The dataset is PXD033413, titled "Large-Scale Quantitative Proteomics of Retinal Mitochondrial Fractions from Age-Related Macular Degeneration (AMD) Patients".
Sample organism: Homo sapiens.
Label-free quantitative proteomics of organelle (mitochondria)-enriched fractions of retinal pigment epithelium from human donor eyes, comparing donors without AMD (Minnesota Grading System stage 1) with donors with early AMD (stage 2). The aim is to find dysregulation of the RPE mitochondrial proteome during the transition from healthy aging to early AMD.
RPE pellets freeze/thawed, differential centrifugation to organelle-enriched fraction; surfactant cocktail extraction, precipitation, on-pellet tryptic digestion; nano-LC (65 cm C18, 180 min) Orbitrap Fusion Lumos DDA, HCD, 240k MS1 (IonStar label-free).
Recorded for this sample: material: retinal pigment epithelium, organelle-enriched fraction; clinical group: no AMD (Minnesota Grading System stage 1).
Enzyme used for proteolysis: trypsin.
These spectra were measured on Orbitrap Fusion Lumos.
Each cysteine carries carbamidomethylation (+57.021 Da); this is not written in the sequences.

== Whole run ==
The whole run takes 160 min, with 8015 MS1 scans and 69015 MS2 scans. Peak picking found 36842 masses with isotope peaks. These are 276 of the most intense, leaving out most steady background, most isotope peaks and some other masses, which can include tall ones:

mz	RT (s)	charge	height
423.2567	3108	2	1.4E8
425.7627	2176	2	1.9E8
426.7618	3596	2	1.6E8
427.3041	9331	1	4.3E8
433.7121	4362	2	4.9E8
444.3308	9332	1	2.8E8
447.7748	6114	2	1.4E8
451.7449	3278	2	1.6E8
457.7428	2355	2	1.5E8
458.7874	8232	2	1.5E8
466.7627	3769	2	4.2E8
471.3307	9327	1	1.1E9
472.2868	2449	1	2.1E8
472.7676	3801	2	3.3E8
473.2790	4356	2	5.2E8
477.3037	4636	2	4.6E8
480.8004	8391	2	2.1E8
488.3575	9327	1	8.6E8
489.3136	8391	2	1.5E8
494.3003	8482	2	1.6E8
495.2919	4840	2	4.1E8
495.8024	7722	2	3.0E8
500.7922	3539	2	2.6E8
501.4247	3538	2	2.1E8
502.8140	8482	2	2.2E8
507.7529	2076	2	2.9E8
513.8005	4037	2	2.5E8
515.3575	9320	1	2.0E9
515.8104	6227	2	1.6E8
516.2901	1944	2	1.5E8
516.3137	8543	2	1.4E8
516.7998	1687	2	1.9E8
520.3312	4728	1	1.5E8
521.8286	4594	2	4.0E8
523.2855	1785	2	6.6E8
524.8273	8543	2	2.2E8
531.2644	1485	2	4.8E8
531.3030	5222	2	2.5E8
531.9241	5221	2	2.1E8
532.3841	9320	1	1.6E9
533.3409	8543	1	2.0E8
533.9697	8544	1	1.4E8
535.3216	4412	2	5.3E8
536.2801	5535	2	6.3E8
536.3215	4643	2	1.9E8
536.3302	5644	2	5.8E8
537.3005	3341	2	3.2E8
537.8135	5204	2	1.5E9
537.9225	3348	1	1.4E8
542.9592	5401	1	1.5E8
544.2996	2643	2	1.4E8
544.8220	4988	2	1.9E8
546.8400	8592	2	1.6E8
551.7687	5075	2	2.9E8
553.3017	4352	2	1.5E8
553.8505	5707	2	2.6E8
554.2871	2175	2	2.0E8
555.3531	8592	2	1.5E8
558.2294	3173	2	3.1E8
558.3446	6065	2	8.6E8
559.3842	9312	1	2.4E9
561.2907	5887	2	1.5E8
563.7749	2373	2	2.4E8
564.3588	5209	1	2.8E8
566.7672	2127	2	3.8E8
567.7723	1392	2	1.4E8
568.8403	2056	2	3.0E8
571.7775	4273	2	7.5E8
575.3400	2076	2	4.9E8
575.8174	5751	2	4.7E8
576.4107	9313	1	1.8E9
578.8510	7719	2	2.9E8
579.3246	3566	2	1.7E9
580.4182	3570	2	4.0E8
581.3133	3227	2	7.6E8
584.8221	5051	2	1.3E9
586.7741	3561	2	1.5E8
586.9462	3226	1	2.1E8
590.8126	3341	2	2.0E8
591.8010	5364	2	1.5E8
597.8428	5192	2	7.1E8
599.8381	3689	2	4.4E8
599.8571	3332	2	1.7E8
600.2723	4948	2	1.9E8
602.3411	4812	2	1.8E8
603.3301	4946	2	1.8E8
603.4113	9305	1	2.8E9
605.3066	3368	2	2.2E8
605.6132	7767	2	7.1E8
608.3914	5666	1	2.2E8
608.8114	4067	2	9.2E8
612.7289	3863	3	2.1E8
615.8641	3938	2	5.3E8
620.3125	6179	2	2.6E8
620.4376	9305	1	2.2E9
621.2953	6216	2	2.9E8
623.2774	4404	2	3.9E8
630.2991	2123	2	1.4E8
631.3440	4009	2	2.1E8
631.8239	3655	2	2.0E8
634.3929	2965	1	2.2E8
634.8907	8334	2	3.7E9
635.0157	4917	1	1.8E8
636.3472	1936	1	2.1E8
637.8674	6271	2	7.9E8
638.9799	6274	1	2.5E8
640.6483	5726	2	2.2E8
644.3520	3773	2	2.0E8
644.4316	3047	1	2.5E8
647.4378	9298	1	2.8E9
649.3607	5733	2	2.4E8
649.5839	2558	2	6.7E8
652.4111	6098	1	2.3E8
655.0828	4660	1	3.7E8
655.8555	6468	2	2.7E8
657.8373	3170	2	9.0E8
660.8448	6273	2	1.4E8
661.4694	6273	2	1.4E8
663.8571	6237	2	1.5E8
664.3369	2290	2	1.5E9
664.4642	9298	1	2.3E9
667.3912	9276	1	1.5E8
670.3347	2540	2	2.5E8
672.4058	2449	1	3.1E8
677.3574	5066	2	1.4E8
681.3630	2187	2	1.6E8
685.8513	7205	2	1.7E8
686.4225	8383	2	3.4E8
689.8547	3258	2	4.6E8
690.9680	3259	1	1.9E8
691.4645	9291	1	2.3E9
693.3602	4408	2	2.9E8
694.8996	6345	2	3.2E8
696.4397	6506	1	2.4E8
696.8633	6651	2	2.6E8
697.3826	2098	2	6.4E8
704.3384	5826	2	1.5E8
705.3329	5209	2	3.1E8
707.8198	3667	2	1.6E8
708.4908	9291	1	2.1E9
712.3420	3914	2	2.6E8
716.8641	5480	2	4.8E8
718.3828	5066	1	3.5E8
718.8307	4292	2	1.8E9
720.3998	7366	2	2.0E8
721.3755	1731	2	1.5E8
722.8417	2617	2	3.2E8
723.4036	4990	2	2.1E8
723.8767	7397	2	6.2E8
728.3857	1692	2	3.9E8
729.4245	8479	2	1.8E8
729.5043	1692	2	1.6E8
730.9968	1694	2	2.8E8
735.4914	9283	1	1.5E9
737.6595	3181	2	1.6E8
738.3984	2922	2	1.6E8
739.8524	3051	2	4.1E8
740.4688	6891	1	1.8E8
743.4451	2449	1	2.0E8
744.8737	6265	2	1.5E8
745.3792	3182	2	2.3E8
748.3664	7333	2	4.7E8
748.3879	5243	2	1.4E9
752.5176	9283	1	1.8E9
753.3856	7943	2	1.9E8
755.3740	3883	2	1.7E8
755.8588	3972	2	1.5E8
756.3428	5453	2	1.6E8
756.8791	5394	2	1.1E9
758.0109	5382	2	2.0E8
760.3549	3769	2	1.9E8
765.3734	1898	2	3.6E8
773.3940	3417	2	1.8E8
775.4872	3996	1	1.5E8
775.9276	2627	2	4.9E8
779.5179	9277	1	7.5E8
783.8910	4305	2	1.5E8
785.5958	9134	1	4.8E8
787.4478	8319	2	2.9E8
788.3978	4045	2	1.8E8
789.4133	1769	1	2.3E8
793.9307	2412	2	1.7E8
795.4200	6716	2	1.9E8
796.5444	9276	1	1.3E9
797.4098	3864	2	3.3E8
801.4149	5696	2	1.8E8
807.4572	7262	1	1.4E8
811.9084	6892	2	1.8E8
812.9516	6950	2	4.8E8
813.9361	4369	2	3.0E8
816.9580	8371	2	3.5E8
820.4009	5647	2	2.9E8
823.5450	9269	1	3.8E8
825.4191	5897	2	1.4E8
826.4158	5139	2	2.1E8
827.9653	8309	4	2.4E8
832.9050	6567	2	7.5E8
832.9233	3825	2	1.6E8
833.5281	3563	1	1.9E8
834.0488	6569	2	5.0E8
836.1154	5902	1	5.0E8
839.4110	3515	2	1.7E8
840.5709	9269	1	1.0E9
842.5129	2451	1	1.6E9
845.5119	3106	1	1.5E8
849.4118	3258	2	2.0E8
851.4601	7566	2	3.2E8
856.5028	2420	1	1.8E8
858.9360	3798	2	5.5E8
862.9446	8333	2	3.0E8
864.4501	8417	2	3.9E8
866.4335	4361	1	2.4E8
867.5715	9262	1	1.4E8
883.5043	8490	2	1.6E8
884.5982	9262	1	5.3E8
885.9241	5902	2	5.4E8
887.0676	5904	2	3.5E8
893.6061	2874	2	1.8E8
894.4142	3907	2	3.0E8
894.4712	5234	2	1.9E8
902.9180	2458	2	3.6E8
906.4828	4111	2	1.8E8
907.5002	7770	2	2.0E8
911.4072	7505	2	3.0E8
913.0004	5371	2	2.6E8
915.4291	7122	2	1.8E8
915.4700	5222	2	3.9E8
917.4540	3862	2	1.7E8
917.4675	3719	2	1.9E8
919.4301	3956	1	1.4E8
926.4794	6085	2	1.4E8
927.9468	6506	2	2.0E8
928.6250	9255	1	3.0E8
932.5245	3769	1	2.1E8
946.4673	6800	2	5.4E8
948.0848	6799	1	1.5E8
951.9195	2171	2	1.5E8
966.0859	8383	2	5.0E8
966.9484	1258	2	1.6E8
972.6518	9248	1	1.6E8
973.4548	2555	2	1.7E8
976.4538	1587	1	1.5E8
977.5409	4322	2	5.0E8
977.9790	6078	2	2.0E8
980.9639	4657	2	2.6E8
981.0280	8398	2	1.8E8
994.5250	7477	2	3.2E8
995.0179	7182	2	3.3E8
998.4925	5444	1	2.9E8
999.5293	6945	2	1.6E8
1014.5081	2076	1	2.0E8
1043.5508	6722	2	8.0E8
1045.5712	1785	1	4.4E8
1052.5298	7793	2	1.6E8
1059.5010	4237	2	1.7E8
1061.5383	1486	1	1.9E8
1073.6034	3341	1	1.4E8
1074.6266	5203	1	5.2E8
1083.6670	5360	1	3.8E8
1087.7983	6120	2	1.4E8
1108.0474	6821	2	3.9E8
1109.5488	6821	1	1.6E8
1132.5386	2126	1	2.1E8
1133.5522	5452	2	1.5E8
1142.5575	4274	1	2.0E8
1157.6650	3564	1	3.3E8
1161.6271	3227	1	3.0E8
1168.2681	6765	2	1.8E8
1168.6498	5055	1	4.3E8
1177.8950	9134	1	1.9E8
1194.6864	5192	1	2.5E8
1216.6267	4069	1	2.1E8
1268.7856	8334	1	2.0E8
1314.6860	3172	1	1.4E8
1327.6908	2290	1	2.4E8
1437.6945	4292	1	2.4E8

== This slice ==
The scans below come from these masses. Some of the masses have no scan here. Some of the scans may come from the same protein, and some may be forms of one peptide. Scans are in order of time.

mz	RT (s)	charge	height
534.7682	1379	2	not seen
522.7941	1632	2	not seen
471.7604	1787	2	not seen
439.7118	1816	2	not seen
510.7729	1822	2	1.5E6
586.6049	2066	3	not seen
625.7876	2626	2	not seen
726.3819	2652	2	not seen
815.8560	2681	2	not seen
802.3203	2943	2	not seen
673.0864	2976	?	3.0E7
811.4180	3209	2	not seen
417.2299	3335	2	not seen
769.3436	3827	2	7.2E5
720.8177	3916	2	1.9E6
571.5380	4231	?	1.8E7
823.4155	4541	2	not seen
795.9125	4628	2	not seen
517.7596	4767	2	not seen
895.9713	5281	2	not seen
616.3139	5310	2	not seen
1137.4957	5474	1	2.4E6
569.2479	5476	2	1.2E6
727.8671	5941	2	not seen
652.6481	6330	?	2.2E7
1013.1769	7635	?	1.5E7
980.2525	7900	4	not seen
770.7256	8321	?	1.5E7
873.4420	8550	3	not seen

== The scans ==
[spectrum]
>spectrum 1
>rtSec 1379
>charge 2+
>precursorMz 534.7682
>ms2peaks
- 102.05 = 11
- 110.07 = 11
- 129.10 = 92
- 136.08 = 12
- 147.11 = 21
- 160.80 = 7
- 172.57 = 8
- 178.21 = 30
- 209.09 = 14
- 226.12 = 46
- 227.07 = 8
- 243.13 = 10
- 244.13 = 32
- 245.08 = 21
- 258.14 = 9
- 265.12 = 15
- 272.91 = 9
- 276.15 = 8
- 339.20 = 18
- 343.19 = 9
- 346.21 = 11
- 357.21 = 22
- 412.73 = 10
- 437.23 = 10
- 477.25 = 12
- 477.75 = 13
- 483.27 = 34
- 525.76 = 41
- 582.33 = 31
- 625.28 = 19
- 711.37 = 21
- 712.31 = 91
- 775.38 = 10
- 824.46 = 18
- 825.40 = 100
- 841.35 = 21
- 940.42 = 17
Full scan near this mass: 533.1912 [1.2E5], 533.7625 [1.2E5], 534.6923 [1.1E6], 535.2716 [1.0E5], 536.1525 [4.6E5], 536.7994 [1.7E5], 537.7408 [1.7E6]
Assigned peaks:
102.05 a1
110.07 imm. H
129.10 y1-H2O
147.11 y1
227.07 b2-H2O
245.08 b2
346.21 y3
412.73 y7²⁺
483.27 y4
525.76 p-H2O²⁺
582.33 y5
711.37 y6
824.46 y7
Possible sequences: {"EDLEVHQAK": "secure, 99%"}

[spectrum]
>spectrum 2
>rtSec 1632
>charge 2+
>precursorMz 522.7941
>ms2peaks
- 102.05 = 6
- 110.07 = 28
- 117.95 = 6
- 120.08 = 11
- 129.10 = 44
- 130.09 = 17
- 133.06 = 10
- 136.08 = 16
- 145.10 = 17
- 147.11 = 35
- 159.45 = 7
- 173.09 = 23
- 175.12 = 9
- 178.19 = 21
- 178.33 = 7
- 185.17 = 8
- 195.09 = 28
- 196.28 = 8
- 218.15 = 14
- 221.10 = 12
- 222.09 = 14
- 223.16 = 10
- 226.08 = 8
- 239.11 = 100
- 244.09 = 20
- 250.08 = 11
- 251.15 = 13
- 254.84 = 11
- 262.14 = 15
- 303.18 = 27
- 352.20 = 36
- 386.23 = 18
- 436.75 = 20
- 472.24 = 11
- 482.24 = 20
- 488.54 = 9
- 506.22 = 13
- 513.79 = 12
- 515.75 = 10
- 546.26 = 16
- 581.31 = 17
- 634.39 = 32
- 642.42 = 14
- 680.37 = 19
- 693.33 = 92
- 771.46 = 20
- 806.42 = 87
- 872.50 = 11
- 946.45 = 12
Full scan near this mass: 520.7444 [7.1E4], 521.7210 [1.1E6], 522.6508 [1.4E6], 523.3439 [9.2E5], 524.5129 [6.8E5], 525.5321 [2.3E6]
Assigned peaks:
110.07 imm. H
120.08 imm. F
129.10 y1-H2O
130.09 y1-NH3
145.10 a2
147.11 y1
173.09 b2
218.15 y2
386.23 y7²⁺
436.75 y8²⁺
482.24 b5
513.79 p-H2O²⁺
581.31 b6
634.39 y6
680.37 b7
771.46 y7
872.50 y8
Possible sequences: {"TATHAVVFAK": "secure, 99%"}
Probably co-isolated: THIFGADGAR (2+), giving y1 175.12, b2 239.11, y3 303.18, b3 352.20, y6 546.26, y7 693.33, y8 806.42

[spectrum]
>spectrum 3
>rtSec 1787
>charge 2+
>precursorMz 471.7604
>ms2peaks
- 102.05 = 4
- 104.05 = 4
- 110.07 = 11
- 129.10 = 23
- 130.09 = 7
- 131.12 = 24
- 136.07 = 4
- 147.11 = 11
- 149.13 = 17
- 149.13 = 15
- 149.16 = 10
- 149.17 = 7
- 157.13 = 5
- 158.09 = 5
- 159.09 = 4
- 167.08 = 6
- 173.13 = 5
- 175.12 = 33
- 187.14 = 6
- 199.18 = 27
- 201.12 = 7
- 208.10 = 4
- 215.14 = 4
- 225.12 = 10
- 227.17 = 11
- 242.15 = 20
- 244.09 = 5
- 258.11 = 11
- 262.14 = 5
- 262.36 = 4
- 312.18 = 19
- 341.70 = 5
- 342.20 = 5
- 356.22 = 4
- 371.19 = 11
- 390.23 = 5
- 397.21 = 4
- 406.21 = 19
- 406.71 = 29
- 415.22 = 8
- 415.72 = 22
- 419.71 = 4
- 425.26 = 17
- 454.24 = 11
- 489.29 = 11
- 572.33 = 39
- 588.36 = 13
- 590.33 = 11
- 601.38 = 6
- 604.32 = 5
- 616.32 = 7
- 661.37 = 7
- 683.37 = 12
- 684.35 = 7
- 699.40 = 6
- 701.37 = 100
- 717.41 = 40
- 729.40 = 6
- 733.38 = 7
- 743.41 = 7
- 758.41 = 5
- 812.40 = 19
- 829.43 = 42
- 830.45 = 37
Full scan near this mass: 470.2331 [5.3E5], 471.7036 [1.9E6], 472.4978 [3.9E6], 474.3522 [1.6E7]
Assigned peaks:
102.05 imm. E
110.07 imm. H
158.09 y1-NH3
175.12 y1
225.12 b2-NH3
242.15 b2
258.11 internal-QE
312.18 y2
371.19 b3
406.21 y6-H2O²⁺
406.71 y6-NH3²⁺
415.22 y6²⁺
425.26 y3
572.33 y4
683.37 y5-H2O
684.35 y5-NH3
701.37 y5
812.40 y6-NH3
829.43 y6
Possible sequences: {"IQEFIHR": "secure, 99%"}

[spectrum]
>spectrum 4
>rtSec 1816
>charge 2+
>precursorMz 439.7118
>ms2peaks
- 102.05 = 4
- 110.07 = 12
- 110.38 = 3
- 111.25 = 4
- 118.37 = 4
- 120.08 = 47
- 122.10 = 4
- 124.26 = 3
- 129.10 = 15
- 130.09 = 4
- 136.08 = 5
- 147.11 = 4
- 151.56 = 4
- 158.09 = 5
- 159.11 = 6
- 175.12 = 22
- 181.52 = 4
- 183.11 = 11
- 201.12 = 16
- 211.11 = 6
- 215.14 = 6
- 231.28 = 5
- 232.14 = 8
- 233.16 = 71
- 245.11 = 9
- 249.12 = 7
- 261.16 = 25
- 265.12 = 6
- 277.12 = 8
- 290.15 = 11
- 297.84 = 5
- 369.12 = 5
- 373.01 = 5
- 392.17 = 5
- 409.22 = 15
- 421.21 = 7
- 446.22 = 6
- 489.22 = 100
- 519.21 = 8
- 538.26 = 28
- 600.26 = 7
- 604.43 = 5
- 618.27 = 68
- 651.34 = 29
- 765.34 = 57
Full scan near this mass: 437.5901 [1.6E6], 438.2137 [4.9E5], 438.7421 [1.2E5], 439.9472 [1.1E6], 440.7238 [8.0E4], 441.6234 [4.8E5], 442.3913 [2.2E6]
Assigned peaks:
102.05 imm. E
120.08 imm. F
158.09 y1-NH3
175.12 y1
232.14 y2
233.16 a2
245.11 y4²⁺
249.12 internal-FE-CO
261.16 b2
277.12 internal-FE
392.17 y3
489.22 y4
600.26 y5-H2O
618.27 y5
765.34 y6
Possible sequences: {"IFEPCGR": "secure, 99%"}

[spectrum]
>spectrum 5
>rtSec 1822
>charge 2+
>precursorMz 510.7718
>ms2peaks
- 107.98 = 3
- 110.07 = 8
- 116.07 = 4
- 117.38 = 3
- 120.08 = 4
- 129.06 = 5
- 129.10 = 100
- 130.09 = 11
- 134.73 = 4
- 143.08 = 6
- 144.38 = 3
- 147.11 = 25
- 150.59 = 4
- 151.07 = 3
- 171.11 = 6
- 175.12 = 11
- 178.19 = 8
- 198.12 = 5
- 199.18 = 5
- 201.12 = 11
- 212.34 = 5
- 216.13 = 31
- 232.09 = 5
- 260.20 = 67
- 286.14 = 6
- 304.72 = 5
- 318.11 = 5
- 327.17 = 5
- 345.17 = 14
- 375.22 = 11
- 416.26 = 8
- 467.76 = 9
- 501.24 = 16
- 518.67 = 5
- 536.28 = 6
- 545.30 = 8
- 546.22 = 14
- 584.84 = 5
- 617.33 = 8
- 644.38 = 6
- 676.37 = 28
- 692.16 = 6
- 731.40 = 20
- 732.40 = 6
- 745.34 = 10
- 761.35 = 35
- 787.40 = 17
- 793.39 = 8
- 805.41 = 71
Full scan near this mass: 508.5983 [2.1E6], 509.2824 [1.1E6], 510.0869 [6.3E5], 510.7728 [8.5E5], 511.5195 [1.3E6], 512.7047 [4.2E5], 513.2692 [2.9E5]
Assigned peaks:
129.10 y1-H2O
130.09 y1-NH3
147.11 y1
198.12 b2-H2O
216.13 b2
260.20 y2
318.11 internal-EGM
327.17 b3-H2O
345.17 b3
375.22 y3
676.37 y6
761.35 b7
787.40 y7-H2O
805.41 y7
Possible sequences: {"SKEGMIDIK": "secure, 99%"}

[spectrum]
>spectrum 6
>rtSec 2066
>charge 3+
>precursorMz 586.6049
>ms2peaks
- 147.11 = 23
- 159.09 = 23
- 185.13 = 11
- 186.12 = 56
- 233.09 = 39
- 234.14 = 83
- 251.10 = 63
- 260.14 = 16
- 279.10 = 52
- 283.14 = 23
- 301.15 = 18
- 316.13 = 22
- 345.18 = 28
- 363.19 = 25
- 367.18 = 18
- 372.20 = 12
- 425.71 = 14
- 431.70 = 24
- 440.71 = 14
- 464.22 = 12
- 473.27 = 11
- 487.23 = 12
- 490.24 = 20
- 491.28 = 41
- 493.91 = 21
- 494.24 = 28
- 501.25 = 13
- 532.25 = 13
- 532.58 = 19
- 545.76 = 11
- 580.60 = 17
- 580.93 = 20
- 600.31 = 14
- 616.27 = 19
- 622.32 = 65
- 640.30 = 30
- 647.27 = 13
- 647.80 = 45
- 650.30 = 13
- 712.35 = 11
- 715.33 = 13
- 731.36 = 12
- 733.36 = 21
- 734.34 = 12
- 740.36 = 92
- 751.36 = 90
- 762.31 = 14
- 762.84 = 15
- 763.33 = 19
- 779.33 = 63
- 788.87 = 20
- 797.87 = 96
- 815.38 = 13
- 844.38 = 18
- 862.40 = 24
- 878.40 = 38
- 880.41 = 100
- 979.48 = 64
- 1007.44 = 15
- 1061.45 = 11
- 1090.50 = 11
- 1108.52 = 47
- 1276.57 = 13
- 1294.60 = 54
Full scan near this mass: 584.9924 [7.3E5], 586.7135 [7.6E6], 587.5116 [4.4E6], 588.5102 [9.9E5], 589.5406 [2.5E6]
Assigned peaks:
147.11 y1
159.09 imm. W
186.12 internal-GK
234.14 y2
251.10 a2
260.14 internal-MK
279.10 b2
301.15 internal-DGK
316.13 internal-WE
345.18 y3-H2O
363.19 y3
367.18 y6-H2O²⁺
372.20 internal-GKW
431.70 y7-H2O²⁺
440.71 y7²⁺
464.22 b4
473.27 y4-H2O
487.23 internal-DGKW
490.24 y8²⁺
491.28 y4
493.91 y12³⁺
494.24 y12³⁺ iso1
501.25 internal-GKWE
532.25 y13³⁺
532.58 y13³⁺ iso1
545.76 y9-H2O²⁺
580.60 p-H2O³⁺
580.93 p-NH3³⁺
622.32 y5
647.80 y10²⁺
731.36 y12-H2O²⁺
733.36 y6-H2O
734.34 y6-NH3
740.36 y12²⁺
751.36 y6
762.31 b6-NH3
762.84 b12²⁺
779.33 b6
788.87 y13-H2O²⁺
797.87 y13²⁺
862.40 y7-H2O
878.40 b7
880.41 y7
979.48 y8
1007.44 b8
1090.50 y9-H2O
1108.52 y9
1294.60 y10
Possible sequences: {"YDGKWEVEEMKESK": "secure, 99%"}

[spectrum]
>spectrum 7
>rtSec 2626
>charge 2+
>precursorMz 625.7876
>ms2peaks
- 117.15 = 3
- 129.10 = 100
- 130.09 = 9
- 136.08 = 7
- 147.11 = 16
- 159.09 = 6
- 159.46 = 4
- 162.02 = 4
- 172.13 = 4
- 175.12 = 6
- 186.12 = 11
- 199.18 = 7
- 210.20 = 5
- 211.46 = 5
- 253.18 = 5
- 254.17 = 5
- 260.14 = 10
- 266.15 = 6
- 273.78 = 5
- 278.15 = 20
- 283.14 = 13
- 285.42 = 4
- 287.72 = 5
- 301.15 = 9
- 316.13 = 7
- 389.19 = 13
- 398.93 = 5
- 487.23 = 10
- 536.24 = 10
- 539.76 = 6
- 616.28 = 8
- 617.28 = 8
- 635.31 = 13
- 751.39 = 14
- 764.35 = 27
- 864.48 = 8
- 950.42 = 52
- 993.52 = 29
Assigned peaks:
129.10 y1-H2O
130.09 y1-NH3
147.11 y1
159.09 imm. W
186.12 internal-GK
260.14 y2-H2O
278.15 y2
283.14 b3-H2O
301.15 b3
316.13 internal-WE
389.19 y3-H2O
487.23 b4
536.24 y4
539.76 y8²⁺
616.28 b5
617.28 p-NH3²⁺
635.31 y5
764.35 y6
950.42 y7
Possible sequences: {"DGKWEVEEMK": "secure, 99%"}

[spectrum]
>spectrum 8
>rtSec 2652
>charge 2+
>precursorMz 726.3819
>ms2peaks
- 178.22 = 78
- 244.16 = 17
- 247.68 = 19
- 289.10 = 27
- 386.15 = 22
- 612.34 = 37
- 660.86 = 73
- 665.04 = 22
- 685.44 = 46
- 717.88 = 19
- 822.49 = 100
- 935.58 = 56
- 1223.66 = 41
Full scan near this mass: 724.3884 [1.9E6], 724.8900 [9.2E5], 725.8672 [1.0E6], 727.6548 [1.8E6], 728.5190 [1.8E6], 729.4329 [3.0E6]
Assigned peaks:
289.10 internal-CQ
386.15 internal-PCQ
612.34 y10²⁺
660.86 y11²⁺
685.44 y6
822.49 y7
935.58 y8
1223.66 y10
Possible sequences: {"MPCQLHQVIVAR": "probable, 90%"}

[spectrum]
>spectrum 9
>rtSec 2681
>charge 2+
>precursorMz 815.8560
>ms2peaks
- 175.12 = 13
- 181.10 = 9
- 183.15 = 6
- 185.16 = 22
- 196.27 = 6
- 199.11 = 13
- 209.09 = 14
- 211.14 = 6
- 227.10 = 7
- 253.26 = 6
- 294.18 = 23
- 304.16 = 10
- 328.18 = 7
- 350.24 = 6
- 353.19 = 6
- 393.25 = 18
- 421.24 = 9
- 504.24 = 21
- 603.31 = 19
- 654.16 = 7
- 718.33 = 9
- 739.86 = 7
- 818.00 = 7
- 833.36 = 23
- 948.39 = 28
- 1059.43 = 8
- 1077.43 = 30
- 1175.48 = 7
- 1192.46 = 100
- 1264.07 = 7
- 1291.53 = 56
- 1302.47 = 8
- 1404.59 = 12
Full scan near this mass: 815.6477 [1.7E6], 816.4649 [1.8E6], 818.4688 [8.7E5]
Assigned peaks:
175.12 y1
183.15 internal-PI-CO
199.11 a2
209.09 b2-H2O
211.14 internal-PI
227.10 b2
304.16 y2
328.18 internal-IVD
421.24 b4-H2O
504.24 y4
603.31 y5
718.33 y6
833.36 y7
948.39 y8
1059.43 y9-H2O
1077.43 y9
1192.46 y10
1291.53 y11
1404.59 y12
Possible sequences: {"EPIVDEDDDVAEER": "secure, 99%"}

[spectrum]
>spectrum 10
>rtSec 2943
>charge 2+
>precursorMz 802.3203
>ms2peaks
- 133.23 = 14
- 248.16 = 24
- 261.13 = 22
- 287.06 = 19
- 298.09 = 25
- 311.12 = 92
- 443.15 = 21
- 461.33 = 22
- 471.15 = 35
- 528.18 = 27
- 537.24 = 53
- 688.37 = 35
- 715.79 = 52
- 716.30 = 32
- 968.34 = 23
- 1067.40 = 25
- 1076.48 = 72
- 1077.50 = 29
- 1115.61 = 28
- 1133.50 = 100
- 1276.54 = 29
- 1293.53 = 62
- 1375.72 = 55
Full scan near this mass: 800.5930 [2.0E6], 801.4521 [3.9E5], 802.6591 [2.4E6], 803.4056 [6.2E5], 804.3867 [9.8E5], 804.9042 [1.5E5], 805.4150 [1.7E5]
Assigned peaks:
248.16 y2
298.09 internal-HC
311.12 b2
443.15 a3
471.15 b3
528.18 b4
537.24 y4
715.79 y12²⁺
968.34 b8
1067.40 b9
1076.48 y9
1133.50 y10
1293.53 y11
Possible sequences: {"(ac)-MHCGPPDMVCETK": "secure, 99%"}

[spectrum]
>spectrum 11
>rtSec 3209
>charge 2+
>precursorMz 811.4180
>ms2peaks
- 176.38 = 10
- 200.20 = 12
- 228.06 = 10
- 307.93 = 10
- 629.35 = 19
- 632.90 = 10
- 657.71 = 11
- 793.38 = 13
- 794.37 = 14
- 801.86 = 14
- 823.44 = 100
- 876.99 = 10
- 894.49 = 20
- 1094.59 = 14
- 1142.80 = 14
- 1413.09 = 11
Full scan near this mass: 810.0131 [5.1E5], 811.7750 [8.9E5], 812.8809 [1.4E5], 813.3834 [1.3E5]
Assigned peaks:
629.35 y5
823.44 y7
894.49 y8
1094.59 y10
Possible sequences: {"TGPSGQSLAPPPPPYR": "probable, 90%"}

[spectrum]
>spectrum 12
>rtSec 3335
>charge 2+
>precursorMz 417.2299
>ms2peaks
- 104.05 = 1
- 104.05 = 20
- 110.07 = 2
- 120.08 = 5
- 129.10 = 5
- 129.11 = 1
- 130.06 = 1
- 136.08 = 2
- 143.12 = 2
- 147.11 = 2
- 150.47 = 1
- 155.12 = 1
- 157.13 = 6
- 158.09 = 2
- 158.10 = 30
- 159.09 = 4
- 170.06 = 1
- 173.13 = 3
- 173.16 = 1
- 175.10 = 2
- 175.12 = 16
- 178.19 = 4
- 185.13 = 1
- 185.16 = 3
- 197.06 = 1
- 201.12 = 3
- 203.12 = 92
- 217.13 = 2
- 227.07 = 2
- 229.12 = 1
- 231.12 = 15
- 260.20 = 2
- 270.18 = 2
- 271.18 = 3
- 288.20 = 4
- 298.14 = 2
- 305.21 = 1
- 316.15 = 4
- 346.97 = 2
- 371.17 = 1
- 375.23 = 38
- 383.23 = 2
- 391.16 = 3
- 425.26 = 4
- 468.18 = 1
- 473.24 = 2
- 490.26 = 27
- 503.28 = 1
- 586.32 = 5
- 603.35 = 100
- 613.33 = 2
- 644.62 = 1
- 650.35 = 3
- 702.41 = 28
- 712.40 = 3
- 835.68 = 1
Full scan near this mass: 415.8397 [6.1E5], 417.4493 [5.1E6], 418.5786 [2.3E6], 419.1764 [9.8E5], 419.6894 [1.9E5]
Assigned peaks:
104.05 imm. M
173.13 internal-SL-CO
175.12 y1
201.12 internal-SL
203.12 a2
229.12 internal-LD
231.12 b2
271.18 y2-NH3
288.20 y2
298.14 internal-LDS-H2O
316.15 internal-LDS
375.23 y3
473.24 y4-NH3
490.26 y4
586.32 y5-NH3
603.35 y5
702.41 y6
Possible sequences: {"MVLDSLR": "secure, 99%"}

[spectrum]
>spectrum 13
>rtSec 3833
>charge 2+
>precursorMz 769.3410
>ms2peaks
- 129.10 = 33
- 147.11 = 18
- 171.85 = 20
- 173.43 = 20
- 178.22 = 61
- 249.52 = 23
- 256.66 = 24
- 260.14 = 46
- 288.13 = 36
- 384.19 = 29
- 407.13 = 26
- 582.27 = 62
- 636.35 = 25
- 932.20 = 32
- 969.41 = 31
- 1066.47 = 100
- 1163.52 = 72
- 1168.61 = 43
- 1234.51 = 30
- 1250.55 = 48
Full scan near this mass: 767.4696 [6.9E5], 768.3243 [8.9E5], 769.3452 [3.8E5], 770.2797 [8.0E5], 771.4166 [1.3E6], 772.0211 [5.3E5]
Assigned peaks:
129.10 y1-H2O
147.11 y1
260.14 a2
288.13 b2
582.27 y10²⁺
969.41 y8
1066.47 y9
1163.52 y10
1250.55 y11
Possible sequences: {"TWSPPFESEDSQK": "probable, 90%"}

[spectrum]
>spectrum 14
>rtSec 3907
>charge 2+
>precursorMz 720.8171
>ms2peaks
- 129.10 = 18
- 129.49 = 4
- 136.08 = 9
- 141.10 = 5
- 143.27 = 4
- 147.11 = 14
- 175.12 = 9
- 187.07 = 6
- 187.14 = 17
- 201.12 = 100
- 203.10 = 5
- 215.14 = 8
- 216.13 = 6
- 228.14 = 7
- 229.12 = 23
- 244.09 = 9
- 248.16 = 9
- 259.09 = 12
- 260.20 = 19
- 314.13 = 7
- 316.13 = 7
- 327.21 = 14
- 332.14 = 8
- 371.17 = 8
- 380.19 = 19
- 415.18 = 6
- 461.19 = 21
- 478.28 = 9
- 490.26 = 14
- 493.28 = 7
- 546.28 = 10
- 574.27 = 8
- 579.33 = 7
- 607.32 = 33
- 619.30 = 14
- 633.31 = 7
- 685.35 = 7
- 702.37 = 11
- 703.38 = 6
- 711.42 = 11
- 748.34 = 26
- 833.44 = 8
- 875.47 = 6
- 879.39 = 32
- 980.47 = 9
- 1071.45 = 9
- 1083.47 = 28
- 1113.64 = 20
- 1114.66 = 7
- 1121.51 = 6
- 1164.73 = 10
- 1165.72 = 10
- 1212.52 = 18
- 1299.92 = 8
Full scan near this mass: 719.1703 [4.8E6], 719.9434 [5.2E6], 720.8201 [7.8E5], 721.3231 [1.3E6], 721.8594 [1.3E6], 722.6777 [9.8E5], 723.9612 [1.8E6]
Assigned peaks:
129.10 y1-H2O
147.11 y1
201.12 a2
229.12 b2
248.16 y2
415.18 b4
490.26 y4
619.30 y5
748.34 y6
879.39 y7
1083.47 y9
1212.52 y10
Possible sequences: {"DIEGFMEENQTK": "secure, 99%"}

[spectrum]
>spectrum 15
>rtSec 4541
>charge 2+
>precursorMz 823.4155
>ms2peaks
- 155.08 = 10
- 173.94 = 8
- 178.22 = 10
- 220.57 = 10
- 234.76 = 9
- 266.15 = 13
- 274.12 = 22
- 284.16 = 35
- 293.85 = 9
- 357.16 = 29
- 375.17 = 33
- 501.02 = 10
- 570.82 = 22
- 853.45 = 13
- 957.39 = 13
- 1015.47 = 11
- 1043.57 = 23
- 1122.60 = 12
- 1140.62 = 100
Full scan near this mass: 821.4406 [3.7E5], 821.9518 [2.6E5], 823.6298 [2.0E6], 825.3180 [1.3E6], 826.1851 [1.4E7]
Assigned peaks:
274.12 b2
357.16 b3-H2O
375.17 b3
570.82 y11²⁺
1043.57 y10
1122.60 y11-H2O
1140.62 y11
Possible sequences: {"LCTMPPVGTDLNTVK": "probable, 90%"}

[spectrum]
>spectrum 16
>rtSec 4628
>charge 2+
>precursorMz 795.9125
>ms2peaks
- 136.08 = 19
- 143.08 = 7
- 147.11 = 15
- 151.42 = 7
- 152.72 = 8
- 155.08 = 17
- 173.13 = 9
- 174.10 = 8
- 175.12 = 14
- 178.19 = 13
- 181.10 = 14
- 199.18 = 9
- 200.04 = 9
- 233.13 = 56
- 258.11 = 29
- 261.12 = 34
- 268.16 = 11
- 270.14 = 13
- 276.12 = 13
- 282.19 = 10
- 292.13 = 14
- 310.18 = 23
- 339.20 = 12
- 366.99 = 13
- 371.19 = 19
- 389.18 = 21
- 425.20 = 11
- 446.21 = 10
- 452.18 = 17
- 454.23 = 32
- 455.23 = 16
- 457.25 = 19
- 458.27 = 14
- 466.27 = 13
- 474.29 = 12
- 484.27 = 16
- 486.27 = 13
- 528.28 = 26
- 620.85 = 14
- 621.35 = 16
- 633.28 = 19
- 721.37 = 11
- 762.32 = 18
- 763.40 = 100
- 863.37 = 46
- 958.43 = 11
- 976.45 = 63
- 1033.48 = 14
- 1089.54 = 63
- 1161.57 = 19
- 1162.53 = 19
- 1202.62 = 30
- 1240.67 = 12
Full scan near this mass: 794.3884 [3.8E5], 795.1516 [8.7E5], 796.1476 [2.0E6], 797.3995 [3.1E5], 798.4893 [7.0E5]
Assigned peaks:
147.11 y1
258.11 b3-H2O
276.12 b3
371.19 b4-H2O
484.27 b5-H2O
633.28 y5
762.32 y6
863.37 y7
958.43 y8-H2O
976.45 y8
1089.54 y9
1202.62 y10
Possible sequences: {"TSSLLILTENENEK": "secure, 99%"}

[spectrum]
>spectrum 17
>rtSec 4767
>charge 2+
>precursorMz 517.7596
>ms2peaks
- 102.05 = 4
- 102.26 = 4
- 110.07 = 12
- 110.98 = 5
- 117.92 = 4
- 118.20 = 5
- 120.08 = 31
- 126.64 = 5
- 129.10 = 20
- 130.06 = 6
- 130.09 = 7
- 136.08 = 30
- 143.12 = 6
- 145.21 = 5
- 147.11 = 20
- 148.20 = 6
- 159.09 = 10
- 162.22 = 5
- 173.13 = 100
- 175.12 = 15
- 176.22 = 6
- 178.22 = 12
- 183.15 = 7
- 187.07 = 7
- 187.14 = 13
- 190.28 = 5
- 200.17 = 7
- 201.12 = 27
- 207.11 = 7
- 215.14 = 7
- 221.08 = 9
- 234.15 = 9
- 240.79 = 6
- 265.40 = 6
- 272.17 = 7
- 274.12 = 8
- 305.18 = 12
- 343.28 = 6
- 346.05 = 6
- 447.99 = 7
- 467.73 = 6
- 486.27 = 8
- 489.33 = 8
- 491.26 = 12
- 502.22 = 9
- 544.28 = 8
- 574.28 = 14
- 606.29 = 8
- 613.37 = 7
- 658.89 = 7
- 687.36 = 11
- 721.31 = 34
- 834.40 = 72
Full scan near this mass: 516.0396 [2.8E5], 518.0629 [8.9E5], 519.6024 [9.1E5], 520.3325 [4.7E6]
Assigned peaks:
129.10 y1-H2O
130.09 y1-NH3
147.11 y1
159.09 imm. W
173.13 a2
201.12 b2
234.15 y2
305.18 y3
491.26 y4
606.29 y5
721.31 y6
834.40 y7
Possible sequences: {"SLLDDWASK": "secure, 99%"}

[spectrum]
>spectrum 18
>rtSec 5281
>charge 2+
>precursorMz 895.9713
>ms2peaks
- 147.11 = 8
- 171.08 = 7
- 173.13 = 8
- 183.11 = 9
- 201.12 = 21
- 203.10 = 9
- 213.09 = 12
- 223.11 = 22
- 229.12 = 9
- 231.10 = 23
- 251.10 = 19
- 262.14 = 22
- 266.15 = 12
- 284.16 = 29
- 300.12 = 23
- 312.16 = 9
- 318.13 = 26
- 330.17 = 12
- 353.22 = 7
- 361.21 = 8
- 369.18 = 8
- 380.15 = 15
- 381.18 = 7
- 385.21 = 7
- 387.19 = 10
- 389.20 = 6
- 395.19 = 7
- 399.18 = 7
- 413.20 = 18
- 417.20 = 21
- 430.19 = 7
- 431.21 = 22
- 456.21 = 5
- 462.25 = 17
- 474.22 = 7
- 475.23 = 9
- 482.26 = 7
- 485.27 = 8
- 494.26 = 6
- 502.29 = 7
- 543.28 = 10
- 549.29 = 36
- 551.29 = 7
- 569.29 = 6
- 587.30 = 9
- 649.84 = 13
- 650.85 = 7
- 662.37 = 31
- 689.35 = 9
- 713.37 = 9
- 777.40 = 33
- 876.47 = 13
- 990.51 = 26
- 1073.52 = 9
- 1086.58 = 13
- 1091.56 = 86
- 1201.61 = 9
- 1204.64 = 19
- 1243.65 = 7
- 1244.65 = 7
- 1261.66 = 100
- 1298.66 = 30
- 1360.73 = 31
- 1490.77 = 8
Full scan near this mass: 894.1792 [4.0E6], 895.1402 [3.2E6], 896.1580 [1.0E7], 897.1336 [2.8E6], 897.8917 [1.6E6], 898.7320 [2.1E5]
Assigned peaks:
147.11 y1
173.13 a2
183.11 b2-H2O
201.12 b2
203.10 internal-TE-CO
213.09 internal-TE-H2O
229.12 internal-EV
231.10 internal-TE
262.14 y2
284.16 b3-H2O
300.12 internal-STE-H2O
312.16 internal-TEV-H2O
318.13 internal-STE
330.17 internal-TEV
361.21 y3
387.19 internal-TEVG
413.20 b4-H2O
417.20 internal-STEV
430.19 internal-TNVD
431.21 b4
462.25 y4
549.29 y5
569.29 b6-H2O
587.30 b6
662.37 y6
777.40 y7
876.47 y8
990.51 y9
1091.56 y10
1204.64 y11
1243.65 y12-H2O
1244.65 y12-H2O iso1
1261.66 y12
1360.73 y13
Possible sequences: {"ISTEVGITNVDLSTVDK": "secure, 99%"}

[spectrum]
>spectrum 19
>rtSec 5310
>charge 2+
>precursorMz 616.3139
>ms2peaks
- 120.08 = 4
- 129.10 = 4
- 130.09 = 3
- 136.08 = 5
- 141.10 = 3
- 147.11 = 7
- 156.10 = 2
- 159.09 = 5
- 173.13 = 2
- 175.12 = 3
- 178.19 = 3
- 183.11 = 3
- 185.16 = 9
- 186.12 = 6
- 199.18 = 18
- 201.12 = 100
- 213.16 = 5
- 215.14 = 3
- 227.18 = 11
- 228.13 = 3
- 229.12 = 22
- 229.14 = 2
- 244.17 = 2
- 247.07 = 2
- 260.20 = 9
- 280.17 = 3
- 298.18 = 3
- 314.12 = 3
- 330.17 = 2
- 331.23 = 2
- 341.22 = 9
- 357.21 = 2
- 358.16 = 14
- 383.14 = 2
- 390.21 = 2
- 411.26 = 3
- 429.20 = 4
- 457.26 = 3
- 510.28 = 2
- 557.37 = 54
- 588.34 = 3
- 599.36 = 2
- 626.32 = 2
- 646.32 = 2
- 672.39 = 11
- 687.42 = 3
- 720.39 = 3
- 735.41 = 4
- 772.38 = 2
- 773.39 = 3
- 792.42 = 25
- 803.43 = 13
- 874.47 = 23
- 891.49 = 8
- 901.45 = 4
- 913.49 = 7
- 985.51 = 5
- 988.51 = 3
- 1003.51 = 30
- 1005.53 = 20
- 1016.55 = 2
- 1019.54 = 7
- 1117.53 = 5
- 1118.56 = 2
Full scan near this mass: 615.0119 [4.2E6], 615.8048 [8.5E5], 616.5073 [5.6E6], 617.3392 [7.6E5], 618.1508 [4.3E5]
Assigned peaks:
129.10 y1-H2O
130.09 y1-NH3
147.11 y1
199.18 internal-IL-CO
201.12 a2
227.18 internal-IL
229.12 b2
247.07 internal-MD
260.20 y2
280.17 internal-PSI-H2O
298.18 internal-PSI
330.17 a3
358.16 b3
429.20 b4
557.37 y5
672.39 y6
803.43 y7
874.47 y8
985.51 y9-H2O
1003.51 y9
Possible sequences: {"DIEAMDPSILK": "secure, 99%"}

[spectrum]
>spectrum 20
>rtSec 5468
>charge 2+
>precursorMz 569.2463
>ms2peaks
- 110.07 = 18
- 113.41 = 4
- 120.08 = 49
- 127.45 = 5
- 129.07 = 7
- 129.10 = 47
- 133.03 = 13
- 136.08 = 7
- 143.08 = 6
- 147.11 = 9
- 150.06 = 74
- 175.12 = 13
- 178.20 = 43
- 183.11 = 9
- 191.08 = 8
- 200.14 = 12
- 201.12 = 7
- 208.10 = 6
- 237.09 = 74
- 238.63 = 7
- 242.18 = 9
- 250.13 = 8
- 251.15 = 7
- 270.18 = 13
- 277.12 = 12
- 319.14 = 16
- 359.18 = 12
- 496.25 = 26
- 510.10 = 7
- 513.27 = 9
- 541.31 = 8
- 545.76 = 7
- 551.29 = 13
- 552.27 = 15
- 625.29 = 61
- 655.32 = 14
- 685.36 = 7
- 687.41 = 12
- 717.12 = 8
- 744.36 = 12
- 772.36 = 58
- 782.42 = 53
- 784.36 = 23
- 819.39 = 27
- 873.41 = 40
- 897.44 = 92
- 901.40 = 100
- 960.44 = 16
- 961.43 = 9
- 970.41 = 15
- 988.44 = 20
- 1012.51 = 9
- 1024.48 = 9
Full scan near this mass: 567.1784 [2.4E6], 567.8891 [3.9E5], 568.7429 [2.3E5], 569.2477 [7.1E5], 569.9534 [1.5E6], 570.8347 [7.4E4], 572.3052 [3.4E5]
Assigned peaks:
120.08 imm. F
150.06 y1
237.09 y2
250.13 b2-H2O
277.12 internal-EF
496.25 b4
625.29 b5
744.36 a6
772.36 b6
873.41 a7
901.40 b7
960.44 a8
988.44 b8
Possible sequences: {"(pyro)-QRIDEFESM": "secure, 99%"}

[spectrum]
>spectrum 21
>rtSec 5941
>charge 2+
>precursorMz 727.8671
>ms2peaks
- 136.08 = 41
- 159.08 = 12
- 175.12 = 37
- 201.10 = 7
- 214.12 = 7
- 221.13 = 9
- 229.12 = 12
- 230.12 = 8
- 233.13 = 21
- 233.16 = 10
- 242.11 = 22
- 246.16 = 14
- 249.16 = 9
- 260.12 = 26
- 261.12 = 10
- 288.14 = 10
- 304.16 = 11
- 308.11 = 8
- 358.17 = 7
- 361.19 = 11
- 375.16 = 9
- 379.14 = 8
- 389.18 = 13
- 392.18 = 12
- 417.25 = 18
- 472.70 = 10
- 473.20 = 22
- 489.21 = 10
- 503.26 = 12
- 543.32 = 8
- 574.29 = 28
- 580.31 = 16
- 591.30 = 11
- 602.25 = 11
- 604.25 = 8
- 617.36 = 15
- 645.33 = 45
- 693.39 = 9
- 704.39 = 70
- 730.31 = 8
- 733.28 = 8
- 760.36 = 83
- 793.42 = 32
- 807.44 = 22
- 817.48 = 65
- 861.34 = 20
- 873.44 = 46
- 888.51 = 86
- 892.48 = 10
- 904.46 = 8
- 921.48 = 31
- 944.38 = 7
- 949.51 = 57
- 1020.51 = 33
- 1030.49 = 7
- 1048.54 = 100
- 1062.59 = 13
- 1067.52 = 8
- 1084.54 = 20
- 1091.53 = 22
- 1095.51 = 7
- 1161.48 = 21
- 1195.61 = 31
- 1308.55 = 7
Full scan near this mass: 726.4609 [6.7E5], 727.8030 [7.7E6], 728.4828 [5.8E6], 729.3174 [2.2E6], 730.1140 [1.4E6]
Assigned peaks:
159.08 b2
175.12 y1
242.11 b3-H2O
260.12 b3
304.16 y2
379.14 internal-FCA
389.18 b4-H2O
417.25 y3
617.36 y5
704.39 y6
817.48 y7
888.51 y8
1048.54 y9
1195.61 y10
Possible sequences: {"TGTFCALSTVLER": "secure, 99%"}

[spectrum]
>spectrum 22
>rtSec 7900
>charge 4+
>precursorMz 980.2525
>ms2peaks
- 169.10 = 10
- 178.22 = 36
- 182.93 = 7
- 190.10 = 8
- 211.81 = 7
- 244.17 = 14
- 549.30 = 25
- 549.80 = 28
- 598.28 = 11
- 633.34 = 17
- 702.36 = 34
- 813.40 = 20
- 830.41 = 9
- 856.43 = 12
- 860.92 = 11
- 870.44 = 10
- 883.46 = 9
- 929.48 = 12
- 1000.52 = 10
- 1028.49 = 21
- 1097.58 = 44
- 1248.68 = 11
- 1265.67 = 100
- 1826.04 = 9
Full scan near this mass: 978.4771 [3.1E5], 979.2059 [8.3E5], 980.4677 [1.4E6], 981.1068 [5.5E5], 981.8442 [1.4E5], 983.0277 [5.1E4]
Assigned peaks:
169.10 internal-PA
549.30 y10²⁺
549.80 y10²⁺ iso1
598.28 internal-PTEAAQ
633.34 y12²⁺
702.36 y6
813.40 b17²⁺
830.41 y7
856.43 b9
860.92 b18-H2O²⁺
929.48 y8
1000.52 y9
1028.49 b11
1097.58 y10
1265.67 y12
Possible sequences: {"QKGDTPASATAPTEAAQIISAAGDTLSVPAPAVQPEESLK": "uncertain, 60%"}

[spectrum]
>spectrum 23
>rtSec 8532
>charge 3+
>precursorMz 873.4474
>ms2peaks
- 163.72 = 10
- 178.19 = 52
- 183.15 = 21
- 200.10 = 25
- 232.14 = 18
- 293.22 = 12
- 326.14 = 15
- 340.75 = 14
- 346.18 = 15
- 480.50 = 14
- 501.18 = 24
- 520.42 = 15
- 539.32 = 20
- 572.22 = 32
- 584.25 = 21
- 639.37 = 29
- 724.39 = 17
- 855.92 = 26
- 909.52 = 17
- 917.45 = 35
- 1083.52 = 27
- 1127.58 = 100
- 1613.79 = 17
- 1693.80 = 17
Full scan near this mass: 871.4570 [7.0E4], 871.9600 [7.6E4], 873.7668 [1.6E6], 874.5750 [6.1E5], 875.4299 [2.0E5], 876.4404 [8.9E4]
Assigned peaks:
200.10 b2
232.14 y2
539.32 internal-PVSALA
639.37 y5
724.39 b8
855.92 y16²⁺
917.45 y7
1127.58 y9
1613.79 y15
1693.80 y16-NH3
Possible sequences: {"AQVAPVSALAPGGNSGNPIYDFFLGR": "probable, 90%"}

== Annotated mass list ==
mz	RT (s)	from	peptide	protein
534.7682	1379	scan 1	EDLEVHQAK	CCDC51
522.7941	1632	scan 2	TATHAVVFAK	ACOX3
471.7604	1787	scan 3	IQEFIHR	ABCA4
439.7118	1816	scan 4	IFEPCGR	ABCA4
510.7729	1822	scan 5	SKEGMIDIK	RAB6B
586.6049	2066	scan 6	YDGKWEVEEMKESK	CANX
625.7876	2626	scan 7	DGKWEVEEMK	CANX
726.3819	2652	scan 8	MPCQLHQVIVAR	CAPN2
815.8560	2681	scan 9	EPIVDEDDDVAEER	ABCA4
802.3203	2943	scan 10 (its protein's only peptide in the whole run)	(ac)-MHCGPPDMVCETK	NAT8L (rests on one peptide)
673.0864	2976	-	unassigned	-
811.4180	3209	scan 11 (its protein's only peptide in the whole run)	TGPSGQSLAPPPPPYR	WIPF2 (rests on one peptide)
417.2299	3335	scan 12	MVLDSLR	SLC35F6
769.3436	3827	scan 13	TWSPPFESEDSQK	INSR
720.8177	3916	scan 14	DIEGFMEENQTK	MACF1
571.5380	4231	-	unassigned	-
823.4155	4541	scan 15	LCTMPPVGTDLNTVK	MACF1
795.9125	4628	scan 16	TSSLLILTENENEK	CDC42BPB
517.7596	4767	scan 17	SLLDDWASK	MACF1
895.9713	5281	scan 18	ISTEVGITNVDLSTVDK	RPN2
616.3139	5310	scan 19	DIEAMDPSILK	NSF
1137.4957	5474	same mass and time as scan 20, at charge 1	(pyro)-QRIDEFESM	MSN (or a close relative)
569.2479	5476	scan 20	(pyro)-QRIDEFESM	MSN (or a close relative)
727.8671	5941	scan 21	TGTFCALSTVLER	PTPRA
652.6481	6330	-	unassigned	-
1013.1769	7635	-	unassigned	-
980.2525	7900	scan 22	QKGDTPASATAPTEAAQIISAAGDTLSVPAPAVQPEESLK (uncertain)	IMMT, if the peptide is right
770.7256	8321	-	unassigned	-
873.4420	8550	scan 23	AQVAPVSALAPGGNSGNPIYDFFLGR	TM7SF2

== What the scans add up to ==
- Scans 3, 4 and 9: 3 peptides of Retinal-specific phospholipid-transporting ATPase ABCA4 (ABCA4, P78363). These scans cover residues 284-290, 937-943 and 1912-1925 of its 2273 residues.
- Scans 6 and 7: 2 peptides of Calnexin (CANX, P27824). These scans cover residues 100-113 of its 592 residues.
- Scans 14, 15 and 17: 3 peptides of Microtubule-actin cross-linking factor 1, isoforms 1/2/3/4/5 (MACF1, Q9UPN3). These scans cover residues 3679-3690, 4371-4379 and 6136-6150 of its 7388 residues.